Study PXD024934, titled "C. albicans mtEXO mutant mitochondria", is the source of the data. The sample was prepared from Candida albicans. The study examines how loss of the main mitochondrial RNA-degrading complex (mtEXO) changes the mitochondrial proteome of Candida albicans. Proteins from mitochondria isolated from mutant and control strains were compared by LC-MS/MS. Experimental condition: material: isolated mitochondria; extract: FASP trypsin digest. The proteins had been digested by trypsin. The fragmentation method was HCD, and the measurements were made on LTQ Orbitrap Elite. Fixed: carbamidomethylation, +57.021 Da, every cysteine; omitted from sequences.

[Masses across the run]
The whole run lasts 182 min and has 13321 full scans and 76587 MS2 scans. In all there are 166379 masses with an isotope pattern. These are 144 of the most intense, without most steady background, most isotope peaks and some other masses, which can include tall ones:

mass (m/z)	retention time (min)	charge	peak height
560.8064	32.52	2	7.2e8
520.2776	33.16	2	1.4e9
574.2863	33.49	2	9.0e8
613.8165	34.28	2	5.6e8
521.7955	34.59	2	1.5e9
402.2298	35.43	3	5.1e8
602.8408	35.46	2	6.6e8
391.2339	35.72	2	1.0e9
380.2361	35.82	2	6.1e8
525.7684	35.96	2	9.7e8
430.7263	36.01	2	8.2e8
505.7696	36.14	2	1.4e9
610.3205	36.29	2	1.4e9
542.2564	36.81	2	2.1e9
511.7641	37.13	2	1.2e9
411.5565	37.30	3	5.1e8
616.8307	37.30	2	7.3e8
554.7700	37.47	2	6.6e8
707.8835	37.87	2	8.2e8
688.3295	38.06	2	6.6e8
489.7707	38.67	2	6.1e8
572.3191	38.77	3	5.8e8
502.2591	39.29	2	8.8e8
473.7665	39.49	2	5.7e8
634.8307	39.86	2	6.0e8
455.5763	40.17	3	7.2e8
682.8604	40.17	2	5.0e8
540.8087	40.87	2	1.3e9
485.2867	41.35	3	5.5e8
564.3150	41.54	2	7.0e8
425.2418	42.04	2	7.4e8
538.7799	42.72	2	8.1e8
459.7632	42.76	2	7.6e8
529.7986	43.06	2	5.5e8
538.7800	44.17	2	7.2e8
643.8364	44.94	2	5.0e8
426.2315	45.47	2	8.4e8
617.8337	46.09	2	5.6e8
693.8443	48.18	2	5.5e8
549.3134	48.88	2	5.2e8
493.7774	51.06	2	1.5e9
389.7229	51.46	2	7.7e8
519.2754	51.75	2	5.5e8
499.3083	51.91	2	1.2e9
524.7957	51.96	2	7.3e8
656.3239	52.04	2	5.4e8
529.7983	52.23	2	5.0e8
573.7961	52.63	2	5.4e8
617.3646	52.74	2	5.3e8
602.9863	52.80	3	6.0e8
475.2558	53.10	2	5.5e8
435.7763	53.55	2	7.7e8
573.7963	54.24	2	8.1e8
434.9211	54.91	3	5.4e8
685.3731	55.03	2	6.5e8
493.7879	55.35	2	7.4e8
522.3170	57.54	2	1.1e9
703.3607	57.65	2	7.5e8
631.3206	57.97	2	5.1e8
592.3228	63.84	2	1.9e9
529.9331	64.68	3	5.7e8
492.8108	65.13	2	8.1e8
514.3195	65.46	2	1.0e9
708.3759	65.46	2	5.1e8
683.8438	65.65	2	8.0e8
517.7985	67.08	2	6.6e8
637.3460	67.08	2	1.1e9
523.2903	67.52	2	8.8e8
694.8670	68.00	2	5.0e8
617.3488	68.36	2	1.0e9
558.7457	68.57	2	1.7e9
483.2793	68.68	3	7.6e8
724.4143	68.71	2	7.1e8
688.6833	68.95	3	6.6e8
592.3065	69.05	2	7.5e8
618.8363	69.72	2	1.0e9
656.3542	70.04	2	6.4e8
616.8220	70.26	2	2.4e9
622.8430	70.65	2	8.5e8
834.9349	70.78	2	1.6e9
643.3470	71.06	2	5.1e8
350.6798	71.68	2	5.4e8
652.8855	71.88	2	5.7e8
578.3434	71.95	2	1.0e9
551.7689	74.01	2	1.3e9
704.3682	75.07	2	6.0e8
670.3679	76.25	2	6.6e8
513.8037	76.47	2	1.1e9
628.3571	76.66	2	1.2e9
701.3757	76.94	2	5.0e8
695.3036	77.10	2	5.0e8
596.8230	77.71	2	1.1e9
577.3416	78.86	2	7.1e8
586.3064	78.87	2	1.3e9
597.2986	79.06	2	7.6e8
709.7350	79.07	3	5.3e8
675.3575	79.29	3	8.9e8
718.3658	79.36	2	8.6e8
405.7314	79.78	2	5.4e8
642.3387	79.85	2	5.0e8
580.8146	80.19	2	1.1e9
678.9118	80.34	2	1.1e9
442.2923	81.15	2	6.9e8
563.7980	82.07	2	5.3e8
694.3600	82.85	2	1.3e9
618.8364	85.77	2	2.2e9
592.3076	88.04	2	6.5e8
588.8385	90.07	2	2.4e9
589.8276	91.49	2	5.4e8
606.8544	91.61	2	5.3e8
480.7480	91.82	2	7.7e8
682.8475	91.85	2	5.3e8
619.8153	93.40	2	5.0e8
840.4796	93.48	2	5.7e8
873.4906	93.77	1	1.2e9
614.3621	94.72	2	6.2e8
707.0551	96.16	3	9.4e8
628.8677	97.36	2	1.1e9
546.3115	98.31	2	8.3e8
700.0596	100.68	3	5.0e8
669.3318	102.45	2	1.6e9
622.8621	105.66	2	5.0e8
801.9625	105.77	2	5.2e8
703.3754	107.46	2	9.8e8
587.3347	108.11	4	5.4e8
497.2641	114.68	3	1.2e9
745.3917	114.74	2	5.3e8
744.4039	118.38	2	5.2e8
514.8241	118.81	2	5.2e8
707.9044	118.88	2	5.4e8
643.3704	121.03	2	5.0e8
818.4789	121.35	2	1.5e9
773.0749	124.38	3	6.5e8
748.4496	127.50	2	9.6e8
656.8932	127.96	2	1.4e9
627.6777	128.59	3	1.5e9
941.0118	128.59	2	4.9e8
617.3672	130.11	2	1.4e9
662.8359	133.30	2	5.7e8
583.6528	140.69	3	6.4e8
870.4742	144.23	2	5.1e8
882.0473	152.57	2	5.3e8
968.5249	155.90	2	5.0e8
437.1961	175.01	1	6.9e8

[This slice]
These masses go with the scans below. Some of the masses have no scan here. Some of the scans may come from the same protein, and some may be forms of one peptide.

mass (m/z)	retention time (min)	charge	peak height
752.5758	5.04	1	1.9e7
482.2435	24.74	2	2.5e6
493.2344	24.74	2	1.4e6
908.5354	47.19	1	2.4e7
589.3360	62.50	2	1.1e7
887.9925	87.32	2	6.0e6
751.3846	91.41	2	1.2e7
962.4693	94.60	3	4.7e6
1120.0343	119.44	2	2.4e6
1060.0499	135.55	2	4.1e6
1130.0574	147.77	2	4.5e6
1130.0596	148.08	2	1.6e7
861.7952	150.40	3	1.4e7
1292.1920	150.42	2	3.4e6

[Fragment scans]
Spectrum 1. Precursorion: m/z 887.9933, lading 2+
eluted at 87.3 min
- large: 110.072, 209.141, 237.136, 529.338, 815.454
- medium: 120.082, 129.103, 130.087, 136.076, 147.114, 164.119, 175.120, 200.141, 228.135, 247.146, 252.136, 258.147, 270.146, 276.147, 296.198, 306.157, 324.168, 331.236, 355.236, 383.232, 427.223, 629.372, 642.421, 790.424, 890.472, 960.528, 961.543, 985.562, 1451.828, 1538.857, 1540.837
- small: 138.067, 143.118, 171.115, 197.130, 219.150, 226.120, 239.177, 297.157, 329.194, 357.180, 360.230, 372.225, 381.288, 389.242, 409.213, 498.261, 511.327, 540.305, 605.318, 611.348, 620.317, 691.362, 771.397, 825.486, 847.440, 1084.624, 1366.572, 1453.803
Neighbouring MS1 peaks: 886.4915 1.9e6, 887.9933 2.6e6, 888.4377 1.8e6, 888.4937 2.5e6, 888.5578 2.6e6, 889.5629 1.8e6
Marked peaks: 110.072 immonium H, 129.103 y1-H2O, 130.087 y1-NH3, 143.118 internal AV-CO, 147.114 y1, 171.115 internal AV, 209.141 a2, 226.120 internal PAG, 228.135 internal AVG, 237.136 b2, 258.147 y2-H2O, 297.157 internal PAGA, 306.157 b3-H2O, 324.168 b3, 389.242 y3, 427.223 internal PLTD, 540.305 internal PLTDI, 605.318 y5, 620.317 b7, 691.362 b8, 790.424 b9, 815.454 y7, 847.440 b10, 960.528 b11, 985.562 y9, 1084.624 y10, 1451.828 y15, 1538.857 y16
Interpretation: HVSPAGAAVGLPLTDIEK (confident, 99%)
From: Bifunctional phosphoribosylaminoimidazolecarboxamide formyltransferase/IMP cyclohydrolase (ADE17, Q5A6R2)

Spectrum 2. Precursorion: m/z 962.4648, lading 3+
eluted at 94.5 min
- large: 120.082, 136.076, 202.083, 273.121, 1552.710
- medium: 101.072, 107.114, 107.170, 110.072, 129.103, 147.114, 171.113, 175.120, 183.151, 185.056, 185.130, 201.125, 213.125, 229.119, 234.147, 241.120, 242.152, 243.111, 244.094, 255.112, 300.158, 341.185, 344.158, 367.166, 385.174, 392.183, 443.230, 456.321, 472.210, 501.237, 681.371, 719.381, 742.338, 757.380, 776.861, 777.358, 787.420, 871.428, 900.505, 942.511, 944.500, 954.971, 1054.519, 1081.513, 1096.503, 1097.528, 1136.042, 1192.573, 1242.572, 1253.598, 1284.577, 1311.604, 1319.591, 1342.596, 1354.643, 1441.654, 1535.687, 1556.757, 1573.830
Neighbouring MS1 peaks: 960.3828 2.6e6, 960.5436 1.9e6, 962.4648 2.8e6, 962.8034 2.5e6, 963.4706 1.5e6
Marked peaks: 101.072 immonium Q, 129.103 y1-H2O, 136.076 immonium Y, 147.114 y1, 185.056 b2-NH3, 202.083 b2, 234.147 y2, 255.112 b3-H2O, 273.121 b3, 300.158 internal AID, 344.158 internal TNQ, 392.183 internal DLY, 443.230 internal VTNQ, 501.237 b5, 742.338 y6, 776.861 y13++, 777.358 y13++ M+1, 871.428 y22+++, 1054.519 y18++, 1096.503 y9, 1136.042 y19++, 1192.573 y20++, 1535.687 y13-NH3, 1552.710 y13
Interpretation: SNAIDLYVTNQIPTEEPEKSEYESK with an M+1 precursor (fairly confident, 90%)
From: Bifunctional phosphoribosylaminoimidazolecarboxamide formyltransferase/IMP cyclohydrolase (ADE17, Q5A6R2)

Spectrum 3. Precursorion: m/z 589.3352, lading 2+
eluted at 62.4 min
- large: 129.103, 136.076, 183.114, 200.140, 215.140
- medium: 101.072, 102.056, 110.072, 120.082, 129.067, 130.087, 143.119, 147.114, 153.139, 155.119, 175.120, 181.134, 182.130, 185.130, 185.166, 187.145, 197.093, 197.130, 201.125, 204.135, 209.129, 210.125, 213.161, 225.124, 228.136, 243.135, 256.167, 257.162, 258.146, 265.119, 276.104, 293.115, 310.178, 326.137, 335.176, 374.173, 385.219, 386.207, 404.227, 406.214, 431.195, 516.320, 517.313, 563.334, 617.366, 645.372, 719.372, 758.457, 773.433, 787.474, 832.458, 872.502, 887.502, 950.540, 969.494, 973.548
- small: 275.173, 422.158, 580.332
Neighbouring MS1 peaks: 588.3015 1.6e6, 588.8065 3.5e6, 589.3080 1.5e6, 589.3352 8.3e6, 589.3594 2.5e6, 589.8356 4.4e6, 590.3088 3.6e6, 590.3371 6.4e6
Marked peaks: 101.072 a1, 129.103 y1-H2O, 130.087 y1-NH3, 136.076 immonium Y, 147.114 y1, 200.140 a2, 210.125 b2-H2O, 228.136 b2, 257.162 y2-H2O, 258.146 y2-NH3, 275.173 y2, 374.173 b3-NH3, 385.219 y3-H2O, 386.207 y3-NH3, 431.195 b4-NH3, 516.320 y4, 580.332 p-H2O++, 617.366 y5, 787.474 y7, 950.540 y8
Interpretation: QVYGITLQQK (confident, 99%)
From: Bifunctional phosphoribosylaminoimidazolecarboxamide formyltransferase/IMP cyclohydrolase (ADE17, Q5A6R2)

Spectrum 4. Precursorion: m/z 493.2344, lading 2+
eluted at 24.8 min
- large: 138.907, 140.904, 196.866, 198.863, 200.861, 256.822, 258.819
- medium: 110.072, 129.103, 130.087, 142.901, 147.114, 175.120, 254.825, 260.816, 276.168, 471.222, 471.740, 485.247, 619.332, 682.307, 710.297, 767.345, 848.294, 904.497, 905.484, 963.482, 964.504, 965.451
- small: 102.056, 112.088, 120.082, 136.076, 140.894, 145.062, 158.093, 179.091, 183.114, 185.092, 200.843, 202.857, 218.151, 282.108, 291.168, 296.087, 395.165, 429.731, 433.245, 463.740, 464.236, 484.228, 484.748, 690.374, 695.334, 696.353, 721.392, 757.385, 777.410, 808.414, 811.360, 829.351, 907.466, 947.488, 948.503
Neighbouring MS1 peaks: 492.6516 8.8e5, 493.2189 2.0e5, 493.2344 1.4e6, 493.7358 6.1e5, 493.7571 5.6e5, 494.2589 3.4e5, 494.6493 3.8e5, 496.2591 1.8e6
Marked peaks: 102.056 immonium E, 112.088 immonium R-NH3, 145.062 b2, 158.093 y1-NH3, 175.120 y1, 276.168 y2, 296.087 b3, 484.228 p-H2O++, 682.307 a7, 710.297 b7
Interpretation: SGEITAETR with a sodium ion in place of a proton (+21.982 Da) (unlocalised) (tentative, 40%); something unlisted (tentative, 60%)
From: Bifunctional phosphoribosylaminoimidazolecarboxamide formyltransferase/IMP cyclohydrolase (ADE17, Q5A6R2), if the peptide is right

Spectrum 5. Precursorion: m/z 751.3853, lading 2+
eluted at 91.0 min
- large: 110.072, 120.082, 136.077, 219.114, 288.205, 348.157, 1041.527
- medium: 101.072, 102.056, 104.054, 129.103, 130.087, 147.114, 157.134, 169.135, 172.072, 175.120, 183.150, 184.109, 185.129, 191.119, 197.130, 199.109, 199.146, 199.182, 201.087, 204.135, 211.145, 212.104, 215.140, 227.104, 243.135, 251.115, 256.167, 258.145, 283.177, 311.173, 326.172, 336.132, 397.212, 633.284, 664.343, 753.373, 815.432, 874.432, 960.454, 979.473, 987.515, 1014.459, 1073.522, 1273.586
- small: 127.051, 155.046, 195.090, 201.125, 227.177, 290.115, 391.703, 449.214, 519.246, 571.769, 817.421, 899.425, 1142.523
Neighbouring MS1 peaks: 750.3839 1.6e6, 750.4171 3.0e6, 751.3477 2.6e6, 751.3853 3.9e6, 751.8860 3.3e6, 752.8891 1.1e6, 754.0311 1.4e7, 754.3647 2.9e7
Marked peaks: 102.056 immonium E, 120.082 immonium F, 175.120 y1, 191.119 a2, 219.114 b2, 348.157 b3, 815.432 y7, 1041.527 y9
Interpretation: FAEIPEPLTAEER (fairly confident, 90%)
From: Bifunctional phosphoribosylaminoimidazolecarboxamide formyltransferase/IMP cyclohydrolase (ADE17, Q5A6R2)

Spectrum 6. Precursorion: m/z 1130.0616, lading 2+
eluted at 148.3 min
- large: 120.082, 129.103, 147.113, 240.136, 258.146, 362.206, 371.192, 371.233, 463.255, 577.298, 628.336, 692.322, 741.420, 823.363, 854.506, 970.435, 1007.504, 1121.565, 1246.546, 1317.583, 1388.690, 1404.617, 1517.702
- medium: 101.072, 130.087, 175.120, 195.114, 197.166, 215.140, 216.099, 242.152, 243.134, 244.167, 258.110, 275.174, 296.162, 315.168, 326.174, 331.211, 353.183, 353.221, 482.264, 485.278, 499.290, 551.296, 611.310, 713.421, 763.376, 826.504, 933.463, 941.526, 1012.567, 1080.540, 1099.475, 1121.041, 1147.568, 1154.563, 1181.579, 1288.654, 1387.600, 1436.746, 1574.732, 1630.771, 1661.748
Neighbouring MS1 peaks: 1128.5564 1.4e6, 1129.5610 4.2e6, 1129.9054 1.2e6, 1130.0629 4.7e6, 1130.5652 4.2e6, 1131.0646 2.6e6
Marked peaks: 101.072 immonium Q, 120.082 immonium F, 129.103 y1-H2O, 130.087 y1-NH3, 147.113 y1, 215.140 internal EL-CO, 216.099 internal NT, 240.136 b2-H2O, 242.152 internal LQ, 243.134 internal EL, 258.110 internal QE, 258.146 b2, 275.174 y2, 353.183 internal ELQ-H2O, 353.221 b3-H2O, 362.206 y3, 371.192 internal ELQ, 371.233 b3, 463.255 y4, 482.264 b4-NH3, 499.290 b4, 577.298 y5, 611.310 b5-NH3, 628.336 b5, 692.322 y6, 713.421 a6, 741.420 b6, 823.363 y7, 826.504 a7, 854.506 b7, 941.526 b8, 970.435 y8, 1012.567 b9, 1099.475 y9, 1121.041 p-NH3++, 1246.546 y10, 1317.583 y11, 1387.600 y12-NH3, 1404.617 y12, 1517.702 y13, 1630.771 y14
Interpretation: KELQEILSAFEFMDNTSQK with an M+1 precursor (fairly confident, 90%)
From: D-2-hydroxyglutarate dehydrogenase, mitochondrial (AIP2, A0A1D8PJK5)

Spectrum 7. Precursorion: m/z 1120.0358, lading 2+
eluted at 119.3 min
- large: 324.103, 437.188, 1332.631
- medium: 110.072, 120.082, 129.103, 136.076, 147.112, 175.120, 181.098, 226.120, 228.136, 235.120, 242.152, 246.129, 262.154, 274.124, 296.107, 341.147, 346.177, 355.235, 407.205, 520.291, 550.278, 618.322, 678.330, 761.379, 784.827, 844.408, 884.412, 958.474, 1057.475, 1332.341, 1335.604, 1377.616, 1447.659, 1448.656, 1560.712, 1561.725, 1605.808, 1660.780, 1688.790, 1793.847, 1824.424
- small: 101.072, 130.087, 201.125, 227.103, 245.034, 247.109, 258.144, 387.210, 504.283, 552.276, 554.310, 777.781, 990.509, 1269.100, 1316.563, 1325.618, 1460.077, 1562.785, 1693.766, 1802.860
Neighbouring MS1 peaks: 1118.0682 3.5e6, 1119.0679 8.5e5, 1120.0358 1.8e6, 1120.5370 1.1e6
Marked peaks: 101.072 immonium Q, 136.076 immonium Y, 175.120 y1, 227.103 internal PE, 228.136 internal NL, 242.152 internal LQ, 246.129 internal CI-CO, 262.154 y2, 274.124 internal CI, 296.107 a2, 324.103 b2, 341.147 internal NPE, 355.235 internal ILQ, 387.210 internal CIL, 437.188 b3, 504.283 y4, 550.278 b4, 618.322 y5, 678.330 b5, 844.408 y7, 958.474 y8, 1332.631 y11, 1377.616 b11-NH3, 1447.659 y12, 1448.656 y12 M+1, 1560.712 y13, 1561.725 y13 M+1, 1688.790 y14
Interpretation: YCILQIDPNYNPENLESR with an M+1 precursor (confident, 99%)
From: Bifunctional phosphoribosylaminoimidazolecarboxamide formyltransferase/IMP cyclohydrolase (ADE17, Q5A6R2)

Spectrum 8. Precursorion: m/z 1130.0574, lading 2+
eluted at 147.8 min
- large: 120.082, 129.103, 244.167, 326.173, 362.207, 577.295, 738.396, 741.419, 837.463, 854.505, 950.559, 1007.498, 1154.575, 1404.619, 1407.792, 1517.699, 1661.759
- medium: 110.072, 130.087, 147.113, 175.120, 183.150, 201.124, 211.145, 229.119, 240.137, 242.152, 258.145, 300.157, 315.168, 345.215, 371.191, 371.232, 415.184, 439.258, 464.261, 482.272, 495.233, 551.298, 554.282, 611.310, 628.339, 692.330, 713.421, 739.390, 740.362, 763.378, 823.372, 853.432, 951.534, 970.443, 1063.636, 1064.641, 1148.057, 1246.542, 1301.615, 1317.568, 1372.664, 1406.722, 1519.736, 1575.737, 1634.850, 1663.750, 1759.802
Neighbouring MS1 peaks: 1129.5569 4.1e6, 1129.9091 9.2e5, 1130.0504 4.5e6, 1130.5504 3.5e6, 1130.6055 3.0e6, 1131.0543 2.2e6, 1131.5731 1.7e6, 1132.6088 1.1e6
Marked peaks: 120.082 immonium F, 175.120 y1, 201.124 b2, 315.168 b3, 551.298 y4, 763.378 y6, 1007.498 y8, 1154.575 y9, 1301.615 y10, 1372.664 y11, 1661.759 y14
Interpretation: LSNVALSSDAFFPFPDNVYR (fairly confident, 90%)
From: Bifunctional phosphoribosylaminoimidazolecarboxamide formyltransferase/IMP cyclohydrolase (ADE17, Q5A6R2)
Further peaks fit a co-eluting peptide: KELQEILSAFEFMDNTSQK/2 at m/z 1129.55, with 147.113 y1, 258.145 b2, 362.207 y3, 371.232 b3, 577.295 y5, 741.419 b6, 854.505 b7, 1246.542 y10, 1404.619 y12, 1517.699 y13

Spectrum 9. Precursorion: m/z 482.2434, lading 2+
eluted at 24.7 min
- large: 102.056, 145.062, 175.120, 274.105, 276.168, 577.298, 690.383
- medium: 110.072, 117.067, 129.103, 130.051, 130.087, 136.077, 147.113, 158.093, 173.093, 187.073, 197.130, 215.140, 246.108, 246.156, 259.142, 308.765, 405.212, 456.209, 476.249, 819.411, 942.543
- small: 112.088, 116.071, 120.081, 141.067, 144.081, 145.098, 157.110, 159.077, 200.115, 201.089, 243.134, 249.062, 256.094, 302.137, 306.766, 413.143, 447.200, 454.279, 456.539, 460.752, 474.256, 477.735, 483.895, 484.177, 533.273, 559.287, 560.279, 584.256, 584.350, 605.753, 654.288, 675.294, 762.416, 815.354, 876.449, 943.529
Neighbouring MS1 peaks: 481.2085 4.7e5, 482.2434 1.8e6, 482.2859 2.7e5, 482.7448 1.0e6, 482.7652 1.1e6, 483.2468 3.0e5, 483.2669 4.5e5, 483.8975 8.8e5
Marked peaks: 102.056 immonium E, 112.088 immonium R-NH3, 117.067 a2, 145.062 b2, 145.098 internal TA-CO, 157.110 y1-H2O, 158.093 y1-NH3, 159.077 internal GE-CO, 173.093 internal TA, 175.120 y1, 187.073 internal GE, 197.130 internal IT-H2O, 201.089 internal AE, 215.140 internal IT, 243.134 internal EI, 246.108 a3, 256.094 b3-H2O, 259.142 y2-NH3, 274.105 b3, 276.168 y2, 302.137 internal TAE, 405.212 y3, 476.249 y4, 559.287 y5-H2O, 577.298 y5, 690.383 y6, 876.449 y8
Interpretation: SGEITAETR (confident, 99%)
From: Bifunctional phosphoribosylaminoimidazolecarboxamide formyltransferase/IMP cyclohydrolase (ADE17, Q5A6R2)

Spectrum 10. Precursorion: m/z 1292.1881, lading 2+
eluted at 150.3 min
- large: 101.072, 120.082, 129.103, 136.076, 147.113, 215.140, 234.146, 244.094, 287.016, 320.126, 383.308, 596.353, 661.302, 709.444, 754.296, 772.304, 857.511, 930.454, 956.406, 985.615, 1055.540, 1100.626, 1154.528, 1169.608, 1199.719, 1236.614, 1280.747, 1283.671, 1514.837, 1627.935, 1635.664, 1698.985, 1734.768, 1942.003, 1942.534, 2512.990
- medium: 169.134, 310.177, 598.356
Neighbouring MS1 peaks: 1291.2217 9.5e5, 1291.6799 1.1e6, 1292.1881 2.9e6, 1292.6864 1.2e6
Marked peaks: 101.072 immonium Q, 120.082 immonium F, 129.103 y1-H2O, 147.113 y1, 234.146 y2, 320.126 internal FGD, 754.296 b7-H2O, 772.304 b7, 857.511 y8, 956.406 b9, 985.615 y9, 1100.626 y10, 1199.719 y11, 1283.671 p-NH3++, 1514.837 y14, 1627.935 y15, 1698.985 y16
Interpretation: MSSFGDFIALSN[Deamidated]IVDKPTAQIISK (fairly confident, 85%); MSSFGDFIALSNIVDKPTAQIISK with an M+1 precursor (doubtful, 5%)
From: Bifunctional phosphoribosylaminoimidazolecarboxamide formyltransferase/IMP cyclohydrolase (ADE17, Q5A6R2)

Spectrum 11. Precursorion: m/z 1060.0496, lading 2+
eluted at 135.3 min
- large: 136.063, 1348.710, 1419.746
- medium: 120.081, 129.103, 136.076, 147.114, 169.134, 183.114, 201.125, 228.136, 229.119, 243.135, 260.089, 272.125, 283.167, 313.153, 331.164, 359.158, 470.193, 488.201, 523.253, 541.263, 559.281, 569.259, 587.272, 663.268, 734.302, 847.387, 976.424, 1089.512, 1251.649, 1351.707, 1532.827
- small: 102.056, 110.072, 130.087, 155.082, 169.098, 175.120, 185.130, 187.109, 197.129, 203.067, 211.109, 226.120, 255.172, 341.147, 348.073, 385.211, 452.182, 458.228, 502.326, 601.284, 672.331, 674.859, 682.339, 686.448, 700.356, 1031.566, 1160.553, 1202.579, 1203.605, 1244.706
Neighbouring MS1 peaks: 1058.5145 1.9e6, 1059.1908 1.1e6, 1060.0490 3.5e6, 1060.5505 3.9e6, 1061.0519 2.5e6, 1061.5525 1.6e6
Marked peaks: 102.056 a1, 129.103 y1-H2O, 130.087 y1-NH3, 136.076 immonium Y, 147.114 y1, 155.082 internal PG, 169.098 internal AP, 185.130 internal IA, 187.109 internal VS, 201.125 a2, 203.067 internal SD, 211.109 b2-H2O, 226.120 internal APG, 229.119 b2, 243.135 internal LE, 260.089 internal SDG, 272.125 internal DGV, 359.158 internal VSDG, 385.211 internal DGVI, 470.193 b5-H2O, 488.201 b5, 502.326 y4, 569.259 b6-H2O, 587.272 b6, 663.268 internal PGYSEE, 674.859 y12++, 682.339 b7-H2O, 686.448 y6, 700.356 b7, 1031.566 y9, 1251.649 y11, 1348.710 y12, 1419.746 y13, 1532.827 y14
Interpretation: EVSDGVIAPGYSEEALELLK (confident, 99%)
From: Bifunctional phosphoribosylaminoimidazolecarboxamide formyltransferase/IMP cyclohydrolase (ADE17, Q5A6R2)

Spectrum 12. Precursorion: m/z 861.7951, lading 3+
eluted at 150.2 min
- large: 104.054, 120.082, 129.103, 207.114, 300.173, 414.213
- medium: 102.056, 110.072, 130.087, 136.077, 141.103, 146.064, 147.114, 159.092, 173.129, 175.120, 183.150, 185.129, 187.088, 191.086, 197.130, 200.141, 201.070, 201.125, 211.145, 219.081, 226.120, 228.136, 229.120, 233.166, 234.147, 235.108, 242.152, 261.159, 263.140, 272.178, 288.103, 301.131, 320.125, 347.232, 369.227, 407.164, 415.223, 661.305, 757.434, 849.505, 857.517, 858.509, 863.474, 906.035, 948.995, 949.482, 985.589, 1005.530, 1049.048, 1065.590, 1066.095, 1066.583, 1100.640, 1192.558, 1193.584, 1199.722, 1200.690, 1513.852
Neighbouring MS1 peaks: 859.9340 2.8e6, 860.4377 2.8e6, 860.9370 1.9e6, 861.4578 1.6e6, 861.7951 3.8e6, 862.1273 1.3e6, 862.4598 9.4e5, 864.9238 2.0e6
Marked peaks: 104.054 immonium M, 120.082 immonium F, 129.103 y1-H2O, 130.087 y1-NH3, 147.114 y1, 191.086 a2, 201.070 b2-H2O, 219.081 b2, 234.147 y2, 288.103 b3-H2O, 320.125 internal FGD, 347.232 y3, 757.434 y14++, 849.505 y16++, 857.517 y8, 906.035 y17++, 985.589 y9, 1065.590 y20++, 1066.095 y20++ M+1, 1100.640 y10, 1199.722 y11, 1513.852 y14
Interpretation: MSSFGDFIALSNIVDKPTAQIISK with an M+1 precursor (confident, 99%)
From: Bifunctional phosphoribosylaminoimidazolecarboxamide formyltransferase/IMP cyclohydrolase (ADE17, Q5A6R2)

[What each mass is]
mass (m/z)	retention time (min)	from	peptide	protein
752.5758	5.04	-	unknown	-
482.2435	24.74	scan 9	SGEITAETR	ADE17
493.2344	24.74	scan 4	SGEITAETR with a sodium ion in place of a proton (+21.982 Da); the site is not settled (only a guess)	ADE17, if the peptide is right
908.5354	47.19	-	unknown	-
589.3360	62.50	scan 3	QVYGITLQQK	ADE17
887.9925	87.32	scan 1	HVSPAGAAVGLPLTDIEK	ADE17
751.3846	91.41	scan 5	FAEIPEPLTAEER	ADE17
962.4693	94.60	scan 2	SNAIDLYVTNQIPTEEPEKSEYESK with an M+1 precursor	ADE17
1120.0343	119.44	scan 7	YCILQIDPNYNPENLESR with an M+1 precursor	ADE17
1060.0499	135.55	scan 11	EVSDGVIAPGYSEEALELLK	ADE17
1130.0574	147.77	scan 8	LSNVALSSDAFFPFPDNVYR	ADE17
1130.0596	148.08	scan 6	KELQEILSAFEFMDNTSQK with an M+1 precursor	AIP2
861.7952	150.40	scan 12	MSSFGDFIALSNIVDKPTAQIISK with an M+1 precursor	ADE17
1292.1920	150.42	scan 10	MSSFGDFIALSN[Deamidated]IVDKPTAQIISK	ADE17

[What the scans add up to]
- Scans 1, 2, 3, 5, 7, 8, 9, 10, 11 and 12: 9 peptides of Bifunctional phosphoribosylaminoimidazolecarboxamide formyltransferase/IMP cyclohydrolase (ADE17, Q5A6R2). These scans cover residues 163-171, 267-284, 311-354, 361-388, 487-524 and 531-550 of its 592 residues. Scan 4 may belong here too.